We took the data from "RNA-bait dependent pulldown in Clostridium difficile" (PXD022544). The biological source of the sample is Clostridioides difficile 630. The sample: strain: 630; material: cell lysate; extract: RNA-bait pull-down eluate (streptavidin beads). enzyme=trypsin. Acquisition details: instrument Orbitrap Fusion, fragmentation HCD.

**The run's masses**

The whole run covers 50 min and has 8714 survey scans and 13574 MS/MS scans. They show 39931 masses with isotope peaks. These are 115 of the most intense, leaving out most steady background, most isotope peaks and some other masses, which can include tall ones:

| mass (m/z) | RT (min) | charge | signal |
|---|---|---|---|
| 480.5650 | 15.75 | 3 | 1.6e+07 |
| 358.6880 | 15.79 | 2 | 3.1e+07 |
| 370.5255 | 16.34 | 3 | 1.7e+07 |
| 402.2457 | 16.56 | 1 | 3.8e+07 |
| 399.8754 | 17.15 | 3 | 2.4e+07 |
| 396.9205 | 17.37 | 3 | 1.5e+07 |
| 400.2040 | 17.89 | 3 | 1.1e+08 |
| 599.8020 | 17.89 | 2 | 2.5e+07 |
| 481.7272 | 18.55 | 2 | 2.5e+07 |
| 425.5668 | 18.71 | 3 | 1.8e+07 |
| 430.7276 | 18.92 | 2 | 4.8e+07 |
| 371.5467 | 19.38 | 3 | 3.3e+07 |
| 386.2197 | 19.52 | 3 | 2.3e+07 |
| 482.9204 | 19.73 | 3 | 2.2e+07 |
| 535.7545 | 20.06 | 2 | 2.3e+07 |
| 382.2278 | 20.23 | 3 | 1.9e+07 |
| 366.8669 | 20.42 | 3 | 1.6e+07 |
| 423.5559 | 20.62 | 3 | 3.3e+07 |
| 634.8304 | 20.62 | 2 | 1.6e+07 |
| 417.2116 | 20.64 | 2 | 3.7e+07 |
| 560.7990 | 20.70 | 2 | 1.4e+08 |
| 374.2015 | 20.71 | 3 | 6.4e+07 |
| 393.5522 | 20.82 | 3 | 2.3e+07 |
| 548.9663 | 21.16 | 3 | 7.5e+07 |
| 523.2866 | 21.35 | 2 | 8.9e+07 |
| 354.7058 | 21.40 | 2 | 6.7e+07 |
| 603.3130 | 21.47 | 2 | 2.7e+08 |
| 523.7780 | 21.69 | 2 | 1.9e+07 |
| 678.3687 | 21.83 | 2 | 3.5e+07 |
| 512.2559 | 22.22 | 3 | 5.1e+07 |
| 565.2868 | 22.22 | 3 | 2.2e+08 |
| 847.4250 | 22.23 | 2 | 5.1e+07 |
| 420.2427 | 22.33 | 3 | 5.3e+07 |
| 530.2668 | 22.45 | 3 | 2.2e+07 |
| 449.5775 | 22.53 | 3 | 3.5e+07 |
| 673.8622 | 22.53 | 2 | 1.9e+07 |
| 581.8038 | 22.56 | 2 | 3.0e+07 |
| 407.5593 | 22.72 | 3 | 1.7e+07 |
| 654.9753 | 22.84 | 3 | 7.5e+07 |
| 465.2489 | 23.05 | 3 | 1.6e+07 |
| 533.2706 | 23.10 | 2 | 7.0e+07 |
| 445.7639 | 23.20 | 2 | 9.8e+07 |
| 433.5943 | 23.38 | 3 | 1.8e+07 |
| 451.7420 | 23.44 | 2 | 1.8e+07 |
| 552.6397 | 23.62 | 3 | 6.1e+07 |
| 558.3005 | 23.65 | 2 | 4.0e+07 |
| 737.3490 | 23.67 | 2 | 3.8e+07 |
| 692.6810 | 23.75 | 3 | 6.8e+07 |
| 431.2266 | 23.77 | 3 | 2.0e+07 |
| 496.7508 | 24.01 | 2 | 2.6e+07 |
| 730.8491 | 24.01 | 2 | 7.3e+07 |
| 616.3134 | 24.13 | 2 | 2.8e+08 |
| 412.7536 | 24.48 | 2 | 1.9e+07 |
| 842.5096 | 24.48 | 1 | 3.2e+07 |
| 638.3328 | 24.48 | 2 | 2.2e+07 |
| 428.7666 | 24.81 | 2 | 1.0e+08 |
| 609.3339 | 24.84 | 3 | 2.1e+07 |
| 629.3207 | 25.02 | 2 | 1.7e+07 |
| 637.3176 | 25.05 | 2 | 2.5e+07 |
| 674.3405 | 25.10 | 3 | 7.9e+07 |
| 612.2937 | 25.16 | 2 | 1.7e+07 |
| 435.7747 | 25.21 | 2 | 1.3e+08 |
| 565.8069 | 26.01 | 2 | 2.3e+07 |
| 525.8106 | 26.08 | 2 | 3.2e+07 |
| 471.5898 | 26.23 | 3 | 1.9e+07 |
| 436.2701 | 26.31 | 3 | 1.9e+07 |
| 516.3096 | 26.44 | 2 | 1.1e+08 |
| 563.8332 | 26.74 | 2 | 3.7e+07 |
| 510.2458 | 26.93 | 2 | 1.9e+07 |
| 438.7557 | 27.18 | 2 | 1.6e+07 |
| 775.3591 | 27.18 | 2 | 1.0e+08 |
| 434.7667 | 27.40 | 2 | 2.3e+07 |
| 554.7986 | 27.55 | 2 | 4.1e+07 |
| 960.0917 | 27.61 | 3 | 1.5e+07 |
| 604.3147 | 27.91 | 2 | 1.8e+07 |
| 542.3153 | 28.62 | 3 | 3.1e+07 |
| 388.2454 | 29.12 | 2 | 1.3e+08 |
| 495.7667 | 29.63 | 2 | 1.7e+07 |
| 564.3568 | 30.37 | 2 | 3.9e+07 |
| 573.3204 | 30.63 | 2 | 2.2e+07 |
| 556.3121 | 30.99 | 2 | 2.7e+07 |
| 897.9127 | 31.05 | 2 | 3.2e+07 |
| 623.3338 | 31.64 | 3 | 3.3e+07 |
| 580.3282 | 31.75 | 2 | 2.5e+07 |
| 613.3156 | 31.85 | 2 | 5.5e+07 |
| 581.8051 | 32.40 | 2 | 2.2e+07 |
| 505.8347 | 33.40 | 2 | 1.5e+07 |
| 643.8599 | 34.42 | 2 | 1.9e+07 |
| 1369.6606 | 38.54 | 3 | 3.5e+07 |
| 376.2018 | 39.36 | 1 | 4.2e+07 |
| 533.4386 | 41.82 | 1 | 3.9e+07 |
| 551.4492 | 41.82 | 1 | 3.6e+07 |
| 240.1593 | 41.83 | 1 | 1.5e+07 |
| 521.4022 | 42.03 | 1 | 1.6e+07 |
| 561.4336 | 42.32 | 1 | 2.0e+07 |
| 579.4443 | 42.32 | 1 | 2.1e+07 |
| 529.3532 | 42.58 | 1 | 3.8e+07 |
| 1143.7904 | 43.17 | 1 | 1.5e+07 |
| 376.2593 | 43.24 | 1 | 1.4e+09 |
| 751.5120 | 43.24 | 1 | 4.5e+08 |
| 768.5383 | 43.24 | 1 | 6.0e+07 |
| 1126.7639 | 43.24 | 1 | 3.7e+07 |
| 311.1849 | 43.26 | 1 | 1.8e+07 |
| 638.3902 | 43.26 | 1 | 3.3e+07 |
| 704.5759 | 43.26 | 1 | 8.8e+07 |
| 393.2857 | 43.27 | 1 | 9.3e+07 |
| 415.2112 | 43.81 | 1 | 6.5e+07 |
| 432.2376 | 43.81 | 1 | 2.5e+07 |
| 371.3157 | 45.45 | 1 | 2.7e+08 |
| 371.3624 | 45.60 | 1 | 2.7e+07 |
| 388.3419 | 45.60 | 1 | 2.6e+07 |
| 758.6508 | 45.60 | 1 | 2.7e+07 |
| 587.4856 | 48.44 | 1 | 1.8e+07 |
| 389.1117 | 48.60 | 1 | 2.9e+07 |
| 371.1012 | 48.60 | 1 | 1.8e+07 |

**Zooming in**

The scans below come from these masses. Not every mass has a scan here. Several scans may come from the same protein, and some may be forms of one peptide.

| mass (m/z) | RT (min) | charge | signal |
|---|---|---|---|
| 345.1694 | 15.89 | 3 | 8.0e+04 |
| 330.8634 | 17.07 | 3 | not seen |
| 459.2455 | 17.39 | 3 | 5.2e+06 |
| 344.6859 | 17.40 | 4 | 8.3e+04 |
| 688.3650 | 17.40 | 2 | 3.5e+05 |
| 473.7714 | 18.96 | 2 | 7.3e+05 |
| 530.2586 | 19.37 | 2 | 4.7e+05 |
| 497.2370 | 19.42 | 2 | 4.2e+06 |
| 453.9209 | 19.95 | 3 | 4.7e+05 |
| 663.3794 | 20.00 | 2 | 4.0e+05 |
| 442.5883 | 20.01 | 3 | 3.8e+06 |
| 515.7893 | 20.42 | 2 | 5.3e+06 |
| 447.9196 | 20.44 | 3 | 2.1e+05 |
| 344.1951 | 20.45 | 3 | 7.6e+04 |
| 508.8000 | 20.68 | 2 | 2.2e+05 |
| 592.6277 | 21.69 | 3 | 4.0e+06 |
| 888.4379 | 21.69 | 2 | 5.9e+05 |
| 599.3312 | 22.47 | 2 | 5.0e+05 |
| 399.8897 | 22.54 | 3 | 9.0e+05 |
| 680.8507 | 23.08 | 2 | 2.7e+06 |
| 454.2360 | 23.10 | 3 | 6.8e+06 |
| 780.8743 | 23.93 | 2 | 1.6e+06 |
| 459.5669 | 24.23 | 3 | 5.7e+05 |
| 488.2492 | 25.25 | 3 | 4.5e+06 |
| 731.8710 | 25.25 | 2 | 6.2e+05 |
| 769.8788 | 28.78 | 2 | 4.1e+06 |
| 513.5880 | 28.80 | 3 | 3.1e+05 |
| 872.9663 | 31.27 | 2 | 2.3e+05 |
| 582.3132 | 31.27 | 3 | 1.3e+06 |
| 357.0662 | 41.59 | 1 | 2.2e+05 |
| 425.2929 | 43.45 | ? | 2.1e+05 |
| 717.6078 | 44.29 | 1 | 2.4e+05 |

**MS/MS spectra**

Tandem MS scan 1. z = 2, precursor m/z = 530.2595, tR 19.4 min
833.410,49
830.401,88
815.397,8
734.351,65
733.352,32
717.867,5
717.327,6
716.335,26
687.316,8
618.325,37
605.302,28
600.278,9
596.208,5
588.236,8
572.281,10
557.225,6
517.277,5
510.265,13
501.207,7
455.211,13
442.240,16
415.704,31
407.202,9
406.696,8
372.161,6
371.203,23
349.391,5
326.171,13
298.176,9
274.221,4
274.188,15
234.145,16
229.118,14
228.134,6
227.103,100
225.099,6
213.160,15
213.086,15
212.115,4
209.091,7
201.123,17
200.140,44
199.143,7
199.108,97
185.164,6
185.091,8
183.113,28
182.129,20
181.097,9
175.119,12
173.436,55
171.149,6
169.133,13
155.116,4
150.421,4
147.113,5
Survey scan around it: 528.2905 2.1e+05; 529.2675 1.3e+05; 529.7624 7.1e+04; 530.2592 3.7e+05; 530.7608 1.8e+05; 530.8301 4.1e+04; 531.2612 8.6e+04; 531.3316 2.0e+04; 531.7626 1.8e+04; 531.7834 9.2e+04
Assignment: (+26)-EAVEYAHSK - fairly high, 85%
Source protein: Fructose-1,6-bisphosphate aldolase (fba, Q188J1)
Assignments: b(2) 227.103 | a(2) 199.108 | y(6) 734.351 | y(7) 833.410 | y(5) 605.302 | y(6)-H2O 716.335 | y(3) 371.203 | int VE-CO 201.123 | y(2) 234.145 | y(4) 442.240 | int VE 229.118 | b(3) 326.171 | b(4) 455.211 | a(3) 298.176 | y(7)-H2O 815.397 | int EYAH 501.207 | b(2)-H2O 209.091 | y(6)-NH3 717.327 | int HS 225.099 | y(1) 147.113

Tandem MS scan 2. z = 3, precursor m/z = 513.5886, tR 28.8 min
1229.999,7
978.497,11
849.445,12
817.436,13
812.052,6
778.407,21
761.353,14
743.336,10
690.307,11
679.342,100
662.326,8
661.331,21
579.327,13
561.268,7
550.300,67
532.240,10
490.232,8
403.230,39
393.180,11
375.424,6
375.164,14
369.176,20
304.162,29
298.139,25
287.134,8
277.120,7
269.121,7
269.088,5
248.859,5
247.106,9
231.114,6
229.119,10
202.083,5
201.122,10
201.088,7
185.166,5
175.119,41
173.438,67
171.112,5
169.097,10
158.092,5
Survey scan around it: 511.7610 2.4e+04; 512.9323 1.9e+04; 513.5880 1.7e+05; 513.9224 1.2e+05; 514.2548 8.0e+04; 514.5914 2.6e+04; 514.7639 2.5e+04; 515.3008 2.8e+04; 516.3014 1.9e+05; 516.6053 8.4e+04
Assignment: YTQPAEAVEFVER - high, 99%
Source protein: Fructose-1,6-bisphosphate aldolase (fba, Q188J1)
Assignments: y(5) 679.342 | y(4) 550.300 | y(1) 175.119 | y(3) 403.230 | y(2) 304.162 | int PAE 298.139 | y(6) 778.407 | y(5)-H2O 661.331 | int PAEA 369.176 | b(3)-H2O 375.164 | b(7) 761.353 | y(7) 849.445 | y(8) 978.497 | b(6) 690.307 | b(3) 393.180 | int VE 229.119 | b(7)-H2O 743.336 | int PA 169.097 | int VE-CO 201.122 | b(2)-H2O 247.106 | y(5)-NH3 662.326 | y(2)-NH3 287.134 | b(4) 490.232 | int AE 201.088 | int EF 277.120 | b(5) 561.268 | int AV 171.112 | y(1)-NH3 158.092

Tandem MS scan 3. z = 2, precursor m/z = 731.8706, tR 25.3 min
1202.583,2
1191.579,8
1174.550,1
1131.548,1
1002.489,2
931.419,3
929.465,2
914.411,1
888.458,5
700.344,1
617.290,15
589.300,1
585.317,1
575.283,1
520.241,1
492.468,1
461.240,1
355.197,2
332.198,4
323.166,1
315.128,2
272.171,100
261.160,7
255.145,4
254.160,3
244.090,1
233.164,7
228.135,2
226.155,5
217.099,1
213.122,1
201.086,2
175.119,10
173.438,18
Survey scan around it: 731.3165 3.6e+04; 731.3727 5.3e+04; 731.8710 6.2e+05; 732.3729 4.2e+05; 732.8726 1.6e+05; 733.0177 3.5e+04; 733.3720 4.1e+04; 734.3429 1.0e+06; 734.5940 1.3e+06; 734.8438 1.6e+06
Assignment: FLAENPKEFDPR - high, 99%
Source protein: Fructose-1,6-bisphosphate aldolase (fba, Q188J1)
Assignments: y(2) 272.171 | int PKEFD 617.290 | y(1) 175.119 | b(10) 1191.579 | b(2) 261.160 | a(2) 233.164 | y(7) 888.458 | int PK 226.155 | y(2)-NH3 255.145 | b(3) 332.198 | y(2)-H2O 254.160 | y(10) 1202.583 | int AE 201.086 | int PKE 355.197 | int AEN 315.128 | b(8) 929.465 | b(4) 461.240 | b(5) 575.283 | b(10)-NH3 1174.550 | int KEFD 520.241 | y(9) 1131.548

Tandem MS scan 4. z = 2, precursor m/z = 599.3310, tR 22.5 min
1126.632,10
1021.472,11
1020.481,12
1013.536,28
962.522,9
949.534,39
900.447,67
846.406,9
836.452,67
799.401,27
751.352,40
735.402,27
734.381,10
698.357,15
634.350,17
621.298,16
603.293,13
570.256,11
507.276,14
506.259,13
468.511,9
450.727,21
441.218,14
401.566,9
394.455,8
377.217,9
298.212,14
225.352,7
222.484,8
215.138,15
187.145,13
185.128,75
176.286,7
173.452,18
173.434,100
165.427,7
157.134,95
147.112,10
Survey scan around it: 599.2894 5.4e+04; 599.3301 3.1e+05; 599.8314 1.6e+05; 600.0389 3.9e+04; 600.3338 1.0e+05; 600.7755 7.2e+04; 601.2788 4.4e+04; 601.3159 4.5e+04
Assignment: ALITTKEM(ox)FK - high, 99%
Source protein: Fructose-1,6-bisphosphate aldolase (fba, Q188J1)
Assignments: a(2) 157.134 | b(2) 185.128 | y(7) 900.447 | y(7)-CH4SO 836.452 | y(8)-CH4SO 949.534 | y(8) 1013.536 | y(6) 799.401 | y(6)-CH4SO 735.402 | y(7)(2+) 450.727 | y(5) 698.357 | int IT 215.138 | y(3) 441.218 | y(8)(2+) 507.276 | b(3) 298.212 | int IT-CO 187.145 | y(4)-CH4SO 506.259 | y(4) 570.256 | y(1) 147.112 | y(9) 1126.632 | y(3)-CH4SO 377.217

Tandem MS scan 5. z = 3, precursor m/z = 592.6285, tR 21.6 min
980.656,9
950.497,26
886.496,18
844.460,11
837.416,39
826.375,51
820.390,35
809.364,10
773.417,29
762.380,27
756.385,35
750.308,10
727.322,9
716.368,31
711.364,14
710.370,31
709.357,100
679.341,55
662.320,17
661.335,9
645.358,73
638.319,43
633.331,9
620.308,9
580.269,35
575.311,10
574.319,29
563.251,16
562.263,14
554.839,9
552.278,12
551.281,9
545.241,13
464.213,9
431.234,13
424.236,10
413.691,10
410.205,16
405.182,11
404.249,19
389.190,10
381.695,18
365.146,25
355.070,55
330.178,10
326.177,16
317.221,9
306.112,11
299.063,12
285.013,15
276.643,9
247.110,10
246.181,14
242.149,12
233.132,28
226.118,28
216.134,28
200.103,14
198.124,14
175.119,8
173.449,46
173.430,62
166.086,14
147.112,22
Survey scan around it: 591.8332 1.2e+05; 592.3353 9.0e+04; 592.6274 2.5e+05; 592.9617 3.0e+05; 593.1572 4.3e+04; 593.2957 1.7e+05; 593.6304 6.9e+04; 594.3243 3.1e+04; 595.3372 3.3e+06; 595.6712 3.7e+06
Assignment: SKNSYVM(ox)IQASM(ox)SAVK - high, 99%
Source protein: Fructose-1,6-bisphosphate aldolase (fba, Q188J1)
Assignments: y(7) 709.357 | y(7)-CH4SO 645.358 | b(6) 679.341 | b(7) 826.375 | y(6) 638.319 | y(8) 837.416 | y(8)-NH3 820.390 | b(5) 580.269 | y(6)-CH4SO 574.319 | y(8)-CH4SO 773.417 | b(2) 216.134 | b(7)-CH4SO 762.380 | y(9) 950.497 | int NSY 365.146 | y(1) 147.112 | y(4) 404.249 | y(9)-CH4SO 886.496 | b(6)-NH3 662.320 | y(8)-H2O(2+) 410.205 | b(5)-NH3 563.251 | b(4)-H2O(2+) 200.103 | b(5)-H2O 562.263 | b(2)-H2O 198.124 | y(2) 246.181 | int IQ 242.149 | a(5) 552.278 | b(7)-NH3(2+) 405.182 | int ASM(ox) 306.112 | int VM(ox) 247.110 | b(7)(2+) 413.691 | b(3) 330.178 | y(5) 551.281 | b(6)-H2O 661.335 | y(6)-H2O 620.308 | int NSYV 464.213 | y(3) 317.221

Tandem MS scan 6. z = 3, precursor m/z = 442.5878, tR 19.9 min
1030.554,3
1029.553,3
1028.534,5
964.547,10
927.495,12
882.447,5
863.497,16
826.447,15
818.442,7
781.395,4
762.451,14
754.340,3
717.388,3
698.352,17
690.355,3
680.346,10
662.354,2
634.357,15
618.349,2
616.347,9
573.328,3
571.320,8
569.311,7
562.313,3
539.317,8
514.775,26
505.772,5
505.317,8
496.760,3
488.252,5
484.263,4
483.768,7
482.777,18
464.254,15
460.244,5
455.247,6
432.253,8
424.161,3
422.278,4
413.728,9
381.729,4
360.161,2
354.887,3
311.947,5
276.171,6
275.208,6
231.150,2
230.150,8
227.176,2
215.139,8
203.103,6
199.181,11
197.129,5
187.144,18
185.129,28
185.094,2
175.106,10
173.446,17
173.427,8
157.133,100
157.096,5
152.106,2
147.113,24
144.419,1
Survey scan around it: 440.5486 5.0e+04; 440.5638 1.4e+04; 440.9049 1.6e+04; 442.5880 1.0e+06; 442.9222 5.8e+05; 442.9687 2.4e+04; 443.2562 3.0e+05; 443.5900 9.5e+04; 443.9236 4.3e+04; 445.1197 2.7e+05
Compared with scan 4, this peptide measures about 128.09 Da heavier. The peaks in common include that scan's b(2) and y(1). Moved by the same mass: scan 4's y(3) to 569.311 (y(4) here), y(4) to 698.352 (y(5) here), y(5) to 826.447 (y(6) here), y(6) to 927.495 (y(7) here), y(7) to 1028.534 (y(8) here).
Assignment: ALITTKEM(ox)FKK - high, 99%
Source protein: Fructose-1,6-bisphosphate aldolase (fba, Q188J1)
Assignments: a(2) 157.133 | b(2) 185.129 | y(8)(2+) 514.775 | y(1) 147.113 | int IT-CO 187.144 | y(8)-CH4SO(2+) 482.777 | y(5) 698.352 | y(7)-CH4SO 863.497 | y(5)-CH4SO 634.357 | y(7)(2+) 464.254 | y(6) 826.447 | y(6)-CH4SO 762.451 | y(7) 927.495 | int LI-CO 199.181 | y(8)-CH4SO 964.547 | y(5)-H2O 680.346 | int TT-CO 175.106 | y(6)(2+) 413.728 | y(7)-CH4SO(2+) 432.253 | y(9)(2+) 571.320 | int TK 230.150 | y(9)-CH4SO(2+) 539.317 | y(4)-CH4SO 505.317 | int IT 215.139 | y(4) 569.311 | y(2) 275.208 | int FK 276.171 | int TT 203.103 | y(7)-H2O(2+) 455.247 | y(8)-H2O(2+) 505.772 | y(8) 1028.534 | int IT-H2O 197.129 | y(3) 422.278 | y(6)-CH4SO(2+) 381.729 | y(9)-H2O(2+) 562.313 | int LI 227.176 | int TT-H2O 185.094

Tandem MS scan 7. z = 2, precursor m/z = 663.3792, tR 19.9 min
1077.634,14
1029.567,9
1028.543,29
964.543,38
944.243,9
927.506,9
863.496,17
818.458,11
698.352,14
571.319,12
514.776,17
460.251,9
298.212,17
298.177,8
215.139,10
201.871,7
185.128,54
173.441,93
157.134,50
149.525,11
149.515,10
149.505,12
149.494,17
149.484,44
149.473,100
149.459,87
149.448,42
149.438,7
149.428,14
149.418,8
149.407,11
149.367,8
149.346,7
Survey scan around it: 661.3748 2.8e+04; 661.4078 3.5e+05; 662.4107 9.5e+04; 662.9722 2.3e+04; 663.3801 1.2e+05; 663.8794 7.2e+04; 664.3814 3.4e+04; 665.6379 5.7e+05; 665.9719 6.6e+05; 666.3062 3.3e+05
Same neutral mass as scan 6, in a different charge state and at about the same time. The peaks in common include that scan's b(2), y(5), y(7), y(8), y(8)(2+) and y(9)(2+).
Assignment: ALITTKEM(ox)FKK - fairly high, 90%
Source protein: Fructose-1,6-bisphosphate aldolase (fba, Q188J1)
Assignments: b(2) 185.128 | a(2) 157.134 | y(8)-CH4SO 964.543 | y(8) 1028.543 | y(8)(2+) 514.776 | y(7)-CH4SO 863.496 | b(3) 298.212 | y(5) 698.352 | y(9)-CH4SO 1077.634 | y(9)(2+) 571.319 | y(7) 927.506

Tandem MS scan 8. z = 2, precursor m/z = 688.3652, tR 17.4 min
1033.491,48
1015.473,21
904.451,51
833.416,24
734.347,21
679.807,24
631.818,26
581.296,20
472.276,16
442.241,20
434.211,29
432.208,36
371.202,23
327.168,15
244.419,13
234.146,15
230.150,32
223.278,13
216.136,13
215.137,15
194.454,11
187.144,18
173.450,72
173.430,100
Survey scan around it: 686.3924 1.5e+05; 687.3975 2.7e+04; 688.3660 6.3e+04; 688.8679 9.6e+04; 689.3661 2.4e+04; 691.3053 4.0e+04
Relative to scan 1, this peptide measures about 316.21 Da heavier. Shared peaks include that scan's y(2), y(3), y(4), y(6) and y(7).
Assignment: ITKEAVEYAHSK - high, 99%
Source protein: Fructose-1,6-bisphosphate aldolase (fba, Q188J1)
Assignments: y(8) 904.451 | y(9) 1033.491 | int TK 230.150 | y(11)(2+) 631.818 | y(7) 833.416 | y(3) 371.202 | y(9)-H2O 1015.473 | y(6) 734.347 | y(4) 442.241 | y(10)(2+) 581.296 | a(2) 187.144 | b(4) 472.276 | y(2) 234.146 | b(2) 215.137 | y(2)-H2O 216.136

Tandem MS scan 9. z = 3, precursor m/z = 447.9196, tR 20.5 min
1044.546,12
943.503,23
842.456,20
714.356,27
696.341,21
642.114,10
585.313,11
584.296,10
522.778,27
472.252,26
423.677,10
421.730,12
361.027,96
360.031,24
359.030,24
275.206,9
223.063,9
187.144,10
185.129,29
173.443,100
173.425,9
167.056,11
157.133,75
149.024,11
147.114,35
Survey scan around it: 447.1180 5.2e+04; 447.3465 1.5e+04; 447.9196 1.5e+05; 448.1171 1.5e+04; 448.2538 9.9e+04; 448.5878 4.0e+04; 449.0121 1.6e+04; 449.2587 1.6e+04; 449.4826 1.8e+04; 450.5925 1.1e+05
Relative to scan 7, the neutral mass is about 15.99 Da heavier. The peaks in common include that scan's b(2). Moved by the same mass, divided by the ion's charge: scan 7's y(5) to 714.356, y(7) to 943.503, y(8) to 1044.546, y(8)(2+) to 522.778.
Assignment: ALITTKEM(diox)FKK - fairly high, 85%
Source protein: Fructose-1,6-bisphosphate aldolase (fba, Q188J1)
Assignments: a(2) 157.133 | y(1) 147.114 | b(2) 185.129 | y(8)(2+) 522.778 | y(5) 714.356 | y(7)(2+) 472.252 | y(7) 943.503 | y(5)-H2O 696.341 | y(6) 842.456 | y(8) 1044.546 | y(6)(2+) 421.730 | y(4) 585.313 | y(2) 275.206

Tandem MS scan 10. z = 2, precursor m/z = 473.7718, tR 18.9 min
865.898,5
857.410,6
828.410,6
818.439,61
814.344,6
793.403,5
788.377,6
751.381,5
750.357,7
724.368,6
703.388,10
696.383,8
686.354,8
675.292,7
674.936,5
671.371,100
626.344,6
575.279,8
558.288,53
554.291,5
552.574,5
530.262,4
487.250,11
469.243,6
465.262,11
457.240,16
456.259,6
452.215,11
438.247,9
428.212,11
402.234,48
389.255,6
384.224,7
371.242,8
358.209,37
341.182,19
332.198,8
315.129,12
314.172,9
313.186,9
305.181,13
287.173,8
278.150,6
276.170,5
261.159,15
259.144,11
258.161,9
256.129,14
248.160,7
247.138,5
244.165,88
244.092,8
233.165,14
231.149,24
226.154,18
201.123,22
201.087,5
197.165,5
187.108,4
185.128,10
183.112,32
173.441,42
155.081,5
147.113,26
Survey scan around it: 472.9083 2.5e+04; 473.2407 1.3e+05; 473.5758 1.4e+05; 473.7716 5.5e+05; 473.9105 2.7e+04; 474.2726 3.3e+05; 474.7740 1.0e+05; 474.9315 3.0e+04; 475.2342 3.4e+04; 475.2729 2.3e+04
Assignment: KFLAENPK - high, 99%
Source protein: Fructose-1,6-bisphosphate aldolase (fba, Q188J1)
Assignments: y(6) 671.371 | y(2) 244.165 | y(7) 818.439 | y(5) 558.288 | y(3) 358.209 | y(1) 147.113 | y(3)-NH3 341.182 | y(2)-H2O 226.154 | int FL 261.159 | int FL-CO 233.165 | int AEN 315.129 | p-NH3(2+) 465.262 | int LAEN 428.212 | y(4) 487.250 | b(2)-NH3 259.144 | int LA 185.128 | int LAE 314.172 | b(2)-H2O 258.161 | int FLA 332.198 | b(6)-NH3 686.354 | int EN 244.092 | b(3)-H2O 371.242 | b(3) 389.255 | y(4)-H2O 469.243 | b(2) 276.170 | int AE 201.087

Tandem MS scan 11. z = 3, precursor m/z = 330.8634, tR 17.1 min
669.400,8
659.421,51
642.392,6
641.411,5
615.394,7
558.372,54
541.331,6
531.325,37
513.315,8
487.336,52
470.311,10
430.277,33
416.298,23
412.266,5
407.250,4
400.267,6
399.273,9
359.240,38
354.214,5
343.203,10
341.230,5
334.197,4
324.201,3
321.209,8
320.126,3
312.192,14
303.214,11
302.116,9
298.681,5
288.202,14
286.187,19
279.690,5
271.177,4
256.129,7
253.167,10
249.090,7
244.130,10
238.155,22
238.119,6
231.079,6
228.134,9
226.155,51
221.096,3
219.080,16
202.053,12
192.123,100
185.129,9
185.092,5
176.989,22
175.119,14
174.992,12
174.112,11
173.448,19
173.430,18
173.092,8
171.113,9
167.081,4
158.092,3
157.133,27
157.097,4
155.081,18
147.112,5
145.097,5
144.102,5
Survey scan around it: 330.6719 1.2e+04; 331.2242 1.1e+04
Assignment: LAM(ox)TAAIRK - high, 99%
Source protein: Fructose-1,6-bisphosphate aldolase (fba, Q188J1)
Assignments: y(5) 558.372 | y(4) 487.336 | y(6) 659.421 | a(2) 157.133 | y(3) 416.298 | y(2)-NH3 286.187 | y(2) 303.214 | y(4)-NH3 470.311 | int TAA 244.130 | y(3)-NH3 399.273 | b(2) 185.129 | int AM(ox)T-H2O 302.116 | y(6)-H2O(2+) 321.209 | y(6)-NH3 642.392 | y(5)(2+) 279.690 | int AAIR 412.266 | y(6)-H2O 641.411 | int AIR 341.230 | y(1) 147.112 | y(5)-NH3(2+) 271.177 | int AM(ox)T 320.126

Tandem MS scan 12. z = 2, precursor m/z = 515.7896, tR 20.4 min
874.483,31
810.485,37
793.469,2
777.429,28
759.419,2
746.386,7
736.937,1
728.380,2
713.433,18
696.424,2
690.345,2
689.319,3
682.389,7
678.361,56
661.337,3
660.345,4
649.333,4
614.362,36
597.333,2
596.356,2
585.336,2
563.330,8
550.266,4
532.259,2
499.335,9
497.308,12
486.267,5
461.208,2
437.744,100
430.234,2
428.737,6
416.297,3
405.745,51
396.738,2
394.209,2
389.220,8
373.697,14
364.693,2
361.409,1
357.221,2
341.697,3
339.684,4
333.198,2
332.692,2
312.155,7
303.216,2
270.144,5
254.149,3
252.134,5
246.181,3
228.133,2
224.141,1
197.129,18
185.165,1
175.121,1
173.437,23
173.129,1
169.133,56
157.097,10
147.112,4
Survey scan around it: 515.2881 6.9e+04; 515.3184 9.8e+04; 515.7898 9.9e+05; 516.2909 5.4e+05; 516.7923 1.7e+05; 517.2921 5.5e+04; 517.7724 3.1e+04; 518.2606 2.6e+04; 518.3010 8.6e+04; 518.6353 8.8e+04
Assignment: GVPVDM(ox)LRK - high, 99%
Source protein: Fructose-1,6-bisphosphate aldolase (fba, Q188J1)
Assignments: y(7)(2+) 437.744 | y(5) 678.361 | int VP-CO 169.133 | y(7)-CH4SO(2+) 405.745 | y(7)-CH4SO 810.485 | y(5)-CH4SO 614.362 | y(7) 874.483 | y(6) 777.429 | int VP 197.129 | y(6)-CH4SO 713.433 | b(2) 157.097 | y(4)-CH4SO 499.335 | y(4) 563.330 | y(6)(2+) 389.220 | int PVD 312.155 | y(7)-H2O(2+) 428.737 | y(1) 147.112 | y(5)-H2O 660.345 | y(5)(2+) 339.684 | y(5)-NH3 661.337 | y(3) 416.297 | b(3) 254.149 | y(2) 303.216 | y(6)-H2O 759.419 | int PVDM(ox)LR 728.380 | y(6)-CH4SO(2+) 357.221

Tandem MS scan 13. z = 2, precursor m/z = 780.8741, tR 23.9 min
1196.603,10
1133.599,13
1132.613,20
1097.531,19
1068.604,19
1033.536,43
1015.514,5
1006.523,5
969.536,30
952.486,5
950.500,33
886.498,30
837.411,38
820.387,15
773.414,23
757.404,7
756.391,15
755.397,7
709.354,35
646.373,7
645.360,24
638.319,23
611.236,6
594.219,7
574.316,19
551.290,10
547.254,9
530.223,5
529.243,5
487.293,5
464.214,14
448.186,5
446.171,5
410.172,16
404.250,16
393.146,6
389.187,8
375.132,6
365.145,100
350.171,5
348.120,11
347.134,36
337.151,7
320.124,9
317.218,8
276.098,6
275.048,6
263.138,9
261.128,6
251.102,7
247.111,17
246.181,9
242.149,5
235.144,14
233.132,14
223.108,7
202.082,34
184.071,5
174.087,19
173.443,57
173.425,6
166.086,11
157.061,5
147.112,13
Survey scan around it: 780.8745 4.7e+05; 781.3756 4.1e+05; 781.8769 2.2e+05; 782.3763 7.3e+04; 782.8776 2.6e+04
Against scan 5, this peptide measures about 215.13 Da lighter. Recurring here: scan 5's y(2), y(3), y(4), y(5), y(6), y(7), y(8) and y(9). Moved by the same mass: scan 5's b(5) to 365.145 (b(3) here), b(6) to 464.214 (b(4) here).
Assignment: NSYVM(ox)IQASM(ox)SAVK - high, 99%
Source protein: Fructose-1,6-bisphosphate aldolase (fba, Q188J1)
Assignments: b(3) 365.145 | y(10)-CH4SO 1033.536 | y(8) 837.411 | b(3)-H2O 347.134 | y(7) 709.354 | b(2) 202.082 | y(9) 950.500 | y(9)-CH4SO 886.498 | y(7)-CH4SO 645.360 | y(6) 638.319 | y(8)-CH4SO 773.414 | y(10) 1097.531 | a(2) 174.087 | y(6)-CH4SO 574.316 | int VM(ox) 247.111 | int YVM(ox) 410.172 | y(4) 404.250 | y(8)-NH3 820.387 | int YV-CO 235.144 | b(4) 464.214 | int M(ox)I-CO 233.132 | y(1) 147.112 | b(3)-NH3 348.120 | y(5) 551.290 | y(11) 1196.603 | b(5)-CH4SO 547.254 | y(2) 246.181 | int YV 263.138 | y(3) 317.218 | int M(ox)IQ 389.187 | b(5)-NH3 594.219 | int SY 251.102 | int SY-CO 223.108 | a(3) 337.151 | int M(ox)I 261.128 | int ASM(ox)S 393.146 | int IQ 242.149 | b(2)-H2O 184.071 | int SYV 350.171

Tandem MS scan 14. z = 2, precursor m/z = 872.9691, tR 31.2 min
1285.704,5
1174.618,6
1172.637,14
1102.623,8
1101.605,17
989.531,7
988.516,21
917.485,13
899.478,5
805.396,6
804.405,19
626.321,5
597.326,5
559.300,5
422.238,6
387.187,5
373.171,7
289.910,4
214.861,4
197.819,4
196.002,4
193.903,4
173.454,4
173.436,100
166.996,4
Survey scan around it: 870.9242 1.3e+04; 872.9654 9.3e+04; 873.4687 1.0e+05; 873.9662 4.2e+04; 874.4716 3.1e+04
Assignment: TGVDSLAIAIGTSHGAFK - high, 99%
Source protein: Fructose-1,6-bisphosphate aldolase (fba, Q188J1)
Assignments: y(10) 988.516 | y(8) 804.405 | y(11) 1101.605 | y(12) 1172.637 | y(9) 917.485 | b(4) 373.171 | y(4) 422.238 | y(13) 1285.704 | int DSLA 387.187 | y(5) 559.300 | y(9)-H2O 899.478 | b(7)-H2O 626.321

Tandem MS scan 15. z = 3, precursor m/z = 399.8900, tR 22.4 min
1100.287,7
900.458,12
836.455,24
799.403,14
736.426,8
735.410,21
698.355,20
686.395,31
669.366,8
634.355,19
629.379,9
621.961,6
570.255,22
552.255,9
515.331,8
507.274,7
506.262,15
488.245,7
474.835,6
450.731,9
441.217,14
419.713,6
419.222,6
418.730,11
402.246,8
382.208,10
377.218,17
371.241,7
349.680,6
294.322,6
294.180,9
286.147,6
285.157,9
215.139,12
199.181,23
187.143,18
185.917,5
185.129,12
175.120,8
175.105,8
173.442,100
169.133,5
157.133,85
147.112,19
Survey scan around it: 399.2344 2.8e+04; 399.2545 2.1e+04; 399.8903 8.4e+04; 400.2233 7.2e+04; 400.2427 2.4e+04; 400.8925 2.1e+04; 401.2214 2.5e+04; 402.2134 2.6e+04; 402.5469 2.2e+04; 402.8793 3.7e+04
The same neutral mass as scan 4, in a different charge state and at about the same time. Shared peaks include that scan's y(1), y(3), y(4), y(5), y(6), y(7), y(7)(2+) and y(8)(2+).
Assignment: ALITTKEM(ox)FK - high, 99%
Source protein: Fructose-1,6-bisphosphate aldolase (fba, Q188J1)
Assignments: a(2) 157.133 | y(7)-CH4SO 836.455 | y(4) 570.255 | y(5) 698.355 | y(5)-CH4SO 634.355 | y(1) 147.112 | y(3)-CH4SO 377.218 | y(4)-CH4SO 506.262 | y(6) 799.403 | y(3) 441.217 | y(7) 900.458 | b(2) 185.129 | y(7)-CH4SO(2+) 418.730 | y(2) 294.180 | y(7)(2+) 450.731 | y(4)-H2O 552.255 | y(8)(2+) 507.274 | y(5)(2+) 349.680

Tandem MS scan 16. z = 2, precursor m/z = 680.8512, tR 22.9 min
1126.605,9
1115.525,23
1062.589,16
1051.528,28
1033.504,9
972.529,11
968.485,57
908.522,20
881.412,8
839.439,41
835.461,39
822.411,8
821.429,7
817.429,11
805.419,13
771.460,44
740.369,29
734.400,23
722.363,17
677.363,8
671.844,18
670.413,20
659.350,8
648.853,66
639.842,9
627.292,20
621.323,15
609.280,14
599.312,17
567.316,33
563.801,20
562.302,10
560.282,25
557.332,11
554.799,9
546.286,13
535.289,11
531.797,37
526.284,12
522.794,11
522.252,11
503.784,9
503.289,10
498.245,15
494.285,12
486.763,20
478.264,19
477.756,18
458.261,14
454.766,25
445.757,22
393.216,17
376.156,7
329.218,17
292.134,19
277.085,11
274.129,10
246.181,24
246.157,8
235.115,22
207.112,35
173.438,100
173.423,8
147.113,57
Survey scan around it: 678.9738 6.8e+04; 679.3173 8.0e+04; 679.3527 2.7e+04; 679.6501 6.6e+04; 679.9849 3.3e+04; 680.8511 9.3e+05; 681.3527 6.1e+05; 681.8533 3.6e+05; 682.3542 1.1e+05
Assignment: YAGPHTLVEM(ox)VK - high, 99%
Source protein: Fructose-1,6-bisphosphate aldolase (fba, Q188J1)
Assignments: p-CH4SO(2+) 648.853 | y(1) 147.113 | b(9) 968.485 | y(7)-CH4SO 771.460 | b(8) 839.439 | y(7) 835.461 | y(10)-CH4SO(2+) 531.797 | a(2) 207.112 | y(11)-CH4SO(2+) 567.316 | b(7) 740.369 | y(8)-CH4SO(2+) 454.766 | y(2) 246.181 | y(6) 734.400 | b(10) 1115.525 | y(6)-CH4SO 670.413 | b(6) 627.292 | y(10)(2+) 563.801 | y(8)-CH4SO 908.522 | y(8)(2+) 486.763 | b(3) 292.134 | p-H2O(2+) 671.844 | y(8)-H2O(2+) 477.756 | y(11)(2+) 599.312 | y(3)-CH4SO 329.218 | b(7)-H2O 722.363 | y(3) 393.216 | y(10)-CH4SO 1062.589 | y(5) 621.323 | b(6)-H2O 609.280 | y(4)-CH4SO 458.261 | y(9)-H2O(2+) 526.284 | y(4) 522.252 | int EM(ox) 277.085 | y(9)(2+) 535.289 | y(8) 972.529 | y(5)-CH4SO 557.332 | y(9)-CH4SO(2+) 503.289 | y(10)-H2O(2+) 554.799 | y(10) 1126.605 | int PHTLVE 677.363 | b(8)-H2O 821.429 | int VEM(ox) 376.156

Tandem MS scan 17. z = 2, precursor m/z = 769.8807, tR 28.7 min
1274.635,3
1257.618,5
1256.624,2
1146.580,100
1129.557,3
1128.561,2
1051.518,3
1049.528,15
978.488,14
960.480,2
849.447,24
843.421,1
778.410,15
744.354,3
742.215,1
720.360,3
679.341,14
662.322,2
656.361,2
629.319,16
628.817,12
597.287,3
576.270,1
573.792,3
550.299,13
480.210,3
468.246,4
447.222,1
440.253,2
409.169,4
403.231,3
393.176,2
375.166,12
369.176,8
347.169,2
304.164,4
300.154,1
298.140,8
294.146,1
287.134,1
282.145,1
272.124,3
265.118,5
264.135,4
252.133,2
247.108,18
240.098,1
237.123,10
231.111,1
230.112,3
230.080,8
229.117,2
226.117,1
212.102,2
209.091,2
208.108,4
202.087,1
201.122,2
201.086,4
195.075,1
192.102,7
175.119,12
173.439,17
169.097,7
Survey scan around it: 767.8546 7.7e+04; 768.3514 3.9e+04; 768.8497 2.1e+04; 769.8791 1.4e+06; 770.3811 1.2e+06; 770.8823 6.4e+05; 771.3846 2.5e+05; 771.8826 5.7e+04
Same neutral mass as scan 2, in a different charge state and at about the same time. The peaks in common include that scan's y(1), y(2), y(3), y(4), y(5), y(6), y(7) and y(8).
Assignment: YTQPAEAVEFVER - high, 99%
Source protein: Fructose-1,6-bisphosphate aldolase (fba, Q188J1)
Assignments: y(10) 1146.580 | y(7) 849.447 | b(2)-H2O 247.108 | y(11)-H2O(2+) iso1 629.319 | y(9) 1049.528 | y(6) 778.410 | y(5) 679.341 | y(8) 978.488 | y(4) 550.299 | y(11)-H2O(2+) 628.817 | b(3)-H2O 375.166 | y(1) 175.119 | a(2) 237.123 | int PAEA 369.176 | int PAE 298.140 | int PA 169.097 | y(11)-NH3 1257.618 | b(2) 265.118 | int AE 201.086 | y(2) 304.164 | int PAEAV 468.246 | y(11) 1274.635 | int AEA 272.124 | y(10)-NH3 1129.557 | int PAEAVE 597.287 | y(10)(2+) 573.792 | y(3) 403.231 | int TQ 230.112 | y(8)-H2O 960.480 | int VE-CO 201.122 | b(3) 393.176 | int TQ-H2O 212.102 | int VE 229.117 | y(10)-H2O 1128.561 | y(11)-H2O 1256.624 | int EAV 300.154 | int QP 226.117 | int EAV-H2O 282.145 | y(2)-NH3 287.134 | int AVEF 447.222

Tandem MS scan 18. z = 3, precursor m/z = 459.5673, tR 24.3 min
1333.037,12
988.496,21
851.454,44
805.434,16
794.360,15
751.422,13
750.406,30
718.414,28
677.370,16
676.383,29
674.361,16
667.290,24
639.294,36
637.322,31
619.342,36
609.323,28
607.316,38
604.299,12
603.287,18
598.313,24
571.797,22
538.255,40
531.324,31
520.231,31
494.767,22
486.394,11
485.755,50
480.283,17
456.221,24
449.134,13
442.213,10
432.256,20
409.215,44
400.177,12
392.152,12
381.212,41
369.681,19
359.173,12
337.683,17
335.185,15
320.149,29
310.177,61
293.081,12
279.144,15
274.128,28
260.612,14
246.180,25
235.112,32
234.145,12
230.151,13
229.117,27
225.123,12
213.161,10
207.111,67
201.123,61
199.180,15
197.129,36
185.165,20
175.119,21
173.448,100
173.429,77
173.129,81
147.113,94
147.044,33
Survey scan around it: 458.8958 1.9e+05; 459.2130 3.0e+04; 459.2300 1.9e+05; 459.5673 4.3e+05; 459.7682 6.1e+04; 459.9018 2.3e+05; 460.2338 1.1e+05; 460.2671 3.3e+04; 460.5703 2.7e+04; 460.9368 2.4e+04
Relative to scan 16, this peptide measures about 15.99 Da heavier. Shared peaks include scan 16's y(1) and y(2). Moved by the same mass: scan 16's y(3) to 409.215, y(4) to 538.255, y(5) to 637.322, y(6) to 750.406, y(7) to 851.454.
Assignment: YAGPHTLVEM(diox)VK - fairly high, 90%
Source protein: Fructose-1,6-bisphosphate aldolase (fba, Q188J1)
Assignments: y(1) 147.113 | a(2) 207.111 | y(8)-H2O(2+) 485.755 | y(7) 851.454 | y(3) 409.215 | y(4) 538.255 | y(11)(2+) 607.316 | y(5) 637.322 | y(6) 750.406 | y(2) 246.180 | y(11)-H2O(2+) 598.313 | y(10)(2+) 571.797

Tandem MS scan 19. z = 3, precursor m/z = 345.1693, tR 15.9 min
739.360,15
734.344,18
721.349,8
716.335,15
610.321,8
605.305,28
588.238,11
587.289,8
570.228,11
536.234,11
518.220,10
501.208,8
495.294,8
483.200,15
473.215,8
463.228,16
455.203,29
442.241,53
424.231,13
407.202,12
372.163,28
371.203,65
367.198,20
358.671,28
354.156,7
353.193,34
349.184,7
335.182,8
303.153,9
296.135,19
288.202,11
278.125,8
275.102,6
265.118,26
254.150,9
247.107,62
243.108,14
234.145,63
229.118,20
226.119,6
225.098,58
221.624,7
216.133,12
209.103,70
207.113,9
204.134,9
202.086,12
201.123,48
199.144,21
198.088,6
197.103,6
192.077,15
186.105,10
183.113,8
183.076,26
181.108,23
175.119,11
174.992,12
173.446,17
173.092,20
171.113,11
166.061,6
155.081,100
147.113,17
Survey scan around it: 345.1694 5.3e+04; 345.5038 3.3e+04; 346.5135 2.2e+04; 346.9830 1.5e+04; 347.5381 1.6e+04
Compared with scan 1, the neutral mass is about 26.02 Da lighter. Shared peaks include that scan's y(1), y(2), y(3), y(4), y(5) and y(6).
Assignment: EAVEYAHSK - high, 99%
Source protein: Fructose-1,6-bisphosphate aldolase (fba, Q188J1)
Assignments: y(3) 371.203 | y(2) 234.145 | y(4) 442.241 | y(3)-H2O 353.193 | y(5) 605.305 | y(6)-H2O(2+) 358.671 | b(2)-H2O 183.076 | a(2) 173.092 | int AHS 296.135 | y(6) 734.344 | y(1) 147.113 | y(6)-H2O 716.335 | y(4)-H2O 424.231 | y(2)-H2O 216.133 | y(3)(2+) 186.105 | y(5)(2+) 303.153 | int EYAH 501.208 | int AHS-H2O 278.125 | y(5)-H2O 587.289 | y(4)(2+) 221.624

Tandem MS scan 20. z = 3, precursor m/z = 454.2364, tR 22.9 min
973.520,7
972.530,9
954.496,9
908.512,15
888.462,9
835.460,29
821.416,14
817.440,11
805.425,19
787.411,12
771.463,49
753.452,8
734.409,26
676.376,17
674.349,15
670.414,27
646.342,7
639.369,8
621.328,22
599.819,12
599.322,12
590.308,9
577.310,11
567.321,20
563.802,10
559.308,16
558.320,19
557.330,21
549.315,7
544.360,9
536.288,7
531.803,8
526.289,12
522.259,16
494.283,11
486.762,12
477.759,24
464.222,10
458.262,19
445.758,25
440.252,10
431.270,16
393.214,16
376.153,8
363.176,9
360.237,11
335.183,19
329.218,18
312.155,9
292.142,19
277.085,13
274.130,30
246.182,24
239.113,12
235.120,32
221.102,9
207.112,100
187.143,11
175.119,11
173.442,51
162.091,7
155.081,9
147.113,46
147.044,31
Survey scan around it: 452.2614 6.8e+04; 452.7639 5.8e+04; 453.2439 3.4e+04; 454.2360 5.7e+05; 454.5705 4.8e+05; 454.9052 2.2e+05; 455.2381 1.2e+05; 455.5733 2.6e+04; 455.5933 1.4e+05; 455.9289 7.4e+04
Same neutral mass as scan 16, at another charge and at about the same time. Shared peaks include that scan's y(3), y(4), y(5), y(6), y(7), y(8)(2+), y(10)(2+) and y(11)(2+).
Assignment: YAGPHTLVEM(ox)VK - high, 99%
Source protein: Fructose-1,6-bisphosphate aldolase (fba, Q188J1)
Assignments: a(2) 207.112 | y(7)-CH4SO 771.463 | y(1) 147.113 | y(7) 835.460 | y(6)-CH4SO 670.414 | y(6) 734.409 | y(2) 246.182 | y(8)-H2O(2+) 477.759 | y(5) 621.328 | y(5)-CH4SO 557.330 | y(11)-CH4SO(2+) 567.321 | int GPH 292.142 | y(4)-CH4SO 458.262 | y(3)-CH4SO 329.218 | y(3) 393.214 | y(4) 522.259 | y(11)(2+) iso1 599.819 | y(8)(2+) 486.762 | y(9)-H2O(2+) 526.289 | y(11)(2+) 599.322 | y(10)(2+) 563.802 | y(11)-H2O(2+) 590.308 | int AGPH 363.176 | y(10)-CH4SO(2+) 531.803 | int VEM(ox) 376.153

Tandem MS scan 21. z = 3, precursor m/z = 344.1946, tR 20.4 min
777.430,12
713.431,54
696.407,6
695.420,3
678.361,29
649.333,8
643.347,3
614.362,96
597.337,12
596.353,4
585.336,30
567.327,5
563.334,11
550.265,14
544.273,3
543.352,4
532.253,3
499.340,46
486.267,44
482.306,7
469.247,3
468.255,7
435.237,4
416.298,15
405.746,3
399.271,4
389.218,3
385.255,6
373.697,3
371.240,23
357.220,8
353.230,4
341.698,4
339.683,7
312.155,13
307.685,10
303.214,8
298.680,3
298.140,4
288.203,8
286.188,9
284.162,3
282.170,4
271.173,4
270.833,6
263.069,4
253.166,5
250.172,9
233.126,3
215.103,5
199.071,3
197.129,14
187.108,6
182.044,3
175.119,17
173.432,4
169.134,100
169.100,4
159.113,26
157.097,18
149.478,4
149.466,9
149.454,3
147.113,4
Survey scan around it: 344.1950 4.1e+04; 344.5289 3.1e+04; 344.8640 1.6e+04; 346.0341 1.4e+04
Same neutral mass as scan 12, in a different charge state and at about the same time. The peaks in common include scan 12's y(1), y(2), y(3), y(4), y(5), y(5)(2+), y(6) and y(6)(2+).
Assignment: GVPVDM(ox)LRK - high, 99%
Source protein: Fructose-1,6-bisphosphate aldolase (fba, Q188J1)
Assignments: y(5)-CH4SO 614.362 | y(6)-CH4SO 713.431 | y(5) 678.361 | b(2) 157.097 | y(3) 416.298 | y(6) 777.430 | y(4) 563.334 | y(5)-CH4SO(2+) 307.685 | y(2)-NH3 286.188 | y(4)-CH4SO(2+) 250.172 | y(2) 303.214 | y(6)-CH4SO(2+) 357.220 | y(5)(2+) 339.683 | y(3)-NH3 399.271 | y(1) 147.113 | y(4)(2+) 282.170 | y(6)(2+) 389.218

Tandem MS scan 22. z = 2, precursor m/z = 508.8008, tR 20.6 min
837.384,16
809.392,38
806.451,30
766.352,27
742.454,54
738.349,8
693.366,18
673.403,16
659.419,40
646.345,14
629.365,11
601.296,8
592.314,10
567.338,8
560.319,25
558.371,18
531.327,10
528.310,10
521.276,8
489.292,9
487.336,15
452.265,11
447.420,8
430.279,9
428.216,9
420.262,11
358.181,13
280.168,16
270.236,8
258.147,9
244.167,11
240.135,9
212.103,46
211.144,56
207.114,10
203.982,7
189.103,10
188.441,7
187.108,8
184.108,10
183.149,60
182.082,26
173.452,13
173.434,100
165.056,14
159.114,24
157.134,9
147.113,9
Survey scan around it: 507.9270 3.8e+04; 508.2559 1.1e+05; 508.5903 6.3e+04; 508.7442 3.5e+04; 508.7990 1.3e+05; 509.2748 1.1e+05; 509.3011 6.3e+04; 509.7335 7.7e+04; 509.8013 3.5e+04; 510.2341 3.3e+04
Relative to scan 11, the neutral mass is about 26.02 Da heavier. Shared peaks include that scan's y(1), y(4), y(5) and y(6). Moved by the same mass: that scan's b(2) to 211.144.
Assignment: (+26)-LAM(ox)TAAIRK - medium, 80%
Source protein: Fructose-1,6-bisphosphate aldolase (fba, Q188J1), if the peptide is right
Assignments: a(2) 183.149 | b(2) 211.144 | y(7)-CH4SO 742.454 | y(6) 659.419 | y(7) 806.451 | y(5) 558.371 | y(4) 487.336 | b(3) 358.181 | y(4)(2+) 244.167 | y(1) 147.113 | b(6) 601.296

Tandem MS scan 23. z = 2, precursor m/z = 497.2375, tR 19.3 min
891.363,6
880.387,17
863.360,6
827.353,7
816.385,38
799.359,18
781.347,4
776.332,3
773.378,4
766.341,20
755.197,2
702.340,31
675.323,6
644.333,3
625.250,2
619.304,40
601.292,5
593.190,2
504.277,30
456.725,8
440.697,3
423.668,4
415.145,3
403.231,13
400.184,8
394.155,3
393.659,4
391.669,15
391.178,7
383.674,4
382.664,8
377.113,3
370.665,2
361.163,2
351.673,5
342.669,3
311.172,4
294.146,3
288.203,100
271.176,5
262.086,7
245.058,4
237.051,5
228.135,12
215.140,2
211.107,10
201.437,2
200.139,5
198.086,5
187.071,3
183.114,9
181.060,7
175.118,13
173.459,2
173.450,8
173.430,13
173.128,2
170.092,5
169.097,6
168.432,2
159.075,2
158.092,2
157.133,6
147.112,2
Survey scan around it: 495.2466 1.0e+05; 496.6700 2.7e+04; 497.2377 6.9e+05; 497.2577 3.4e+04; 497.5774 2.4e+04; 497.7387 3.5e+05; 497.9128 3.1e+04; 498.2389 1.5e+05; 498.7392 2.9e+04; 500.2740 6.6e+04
Assignment: INM(ox)DTDLR - high, 99%
Source protein: Fructose-1,6-bisphosphate aldolase (fba, Q188J1)
Assignments: y(2) 288.203 | y(5) 619.304 | y(7)-CH4SO 816.385 | y(6)-CH4SO 702.340 | y(4) 504.277 | y(6) 766.341 | y(7) 880.387 | y(1) 175.118 | y(3) 403.231 | b(2) 228.135 | b(2)-NH3 211.107 | int NM(ox) 262.086 | y(7)-NH3 863.360 | y(5)-H2O 601.292 | y(6)-CH4SO(2+) 351.673 | a(2) 200.139 | y(2)-NH3 271.176 | y(6)(2+) 383.674 | b(3)-CH4SO 311.172 | int NM(ox)D 377.113 | y(7)(2+) 440.697 | y(1)-NH3 158.092

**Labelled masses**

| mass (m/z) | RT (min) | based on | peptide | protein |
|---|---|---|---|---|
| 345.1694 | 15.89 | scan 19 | EAVEYAHSK | fba |
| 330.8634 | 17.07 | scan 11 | LAM(ox)TAAIRK | fba |
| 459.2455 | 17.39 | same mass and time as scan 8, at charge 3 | ITKEAVEYAHSK | fba |
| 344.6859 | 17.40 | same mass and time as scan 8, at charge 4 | ITKEAVEYAHSK | fba |
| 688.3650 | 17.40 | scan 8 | ITKEAVEYAHSK | fba |
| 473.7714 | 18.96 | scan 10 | KFLAENPK | fba |
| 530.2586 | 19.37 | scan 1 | (+26)-EAVEYAHSK | fba |
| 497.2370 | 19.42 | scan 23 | INM(ox)DTDLR | fba |
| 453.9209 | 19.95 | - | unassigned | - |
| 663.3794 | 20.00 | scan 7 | ALITTKEM(ox)FKK | fba |
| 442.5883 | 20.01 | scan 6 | ALITTKEM(ox)FKK | fba |
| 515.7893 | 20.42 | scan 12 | GVPVDM(ox)LRK | fba |
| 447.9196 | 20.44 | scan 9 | ALITTKEM(diox)FKK | fba |
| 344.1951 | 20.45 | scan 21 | GVPVDM(ox)LRK | fba |
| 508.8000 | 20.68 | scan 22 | (+26)-LAM(ox)TAAIRK (uncertain) | fba, if the peptide is right |
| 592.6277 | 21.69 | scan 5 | SKNSYVM(ox)IQASM(ox)SAVK | fba |
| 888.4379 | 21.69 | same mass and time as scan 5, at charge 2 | SKNSYVM(ox)IQASM(ox)SAVK | fba |
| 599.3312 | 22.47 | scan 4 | ALITTKEM(ox)FK | fba |
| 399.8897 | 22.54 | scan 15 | ALITTKEM(ox)FK | fba |
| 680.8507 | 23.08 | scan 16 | YAGPHTLVEM(ox)VK | fba |
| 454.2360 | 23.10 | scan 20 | YAGPHTLVEM(ox)VK | fba |
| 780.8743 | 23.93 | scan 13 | NSYVM(ox)IQASM(ox)SAVK | fba |
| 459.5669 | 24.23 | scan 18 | YAGPHTLVEM(diox)VK | fba |
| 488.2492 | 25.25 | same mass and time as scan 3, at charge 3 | FLAENPKEFDPR | fba |
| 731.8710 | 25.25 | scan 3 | FLAENPKEFDPR | fba |
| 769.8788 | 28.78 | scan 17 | YTQPAEAVEFVER | fba |
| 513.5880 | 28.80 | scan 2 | YTQPAEAVEFVER | fba |
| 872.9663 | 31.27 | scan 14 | TGVDSLAIAIGTSHGAFK | fba |
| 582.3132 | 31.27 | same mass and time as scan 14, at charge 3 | TGVDSLAIAIGTSHGAFK | fba |
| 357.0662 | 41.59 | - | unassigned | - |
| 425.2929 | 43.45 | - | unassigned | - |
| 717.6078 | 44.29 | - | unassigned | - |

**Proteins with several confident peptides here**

- Scans 1, 2, 3, 4, 5, 6, 7, 8, 9, 10, 11, 12, 13, 14, 15, 16, 17, 18, 19, 20, 21 and 23: 14 peptides of Fructose-1,6-bisphosphate aldolase (fba, Q188J1). These scans cover residues 2-12, 40-67, 116-127, 152-182, 234-242 and 251-279 of its 308 residues. Scan 22 may belong here too.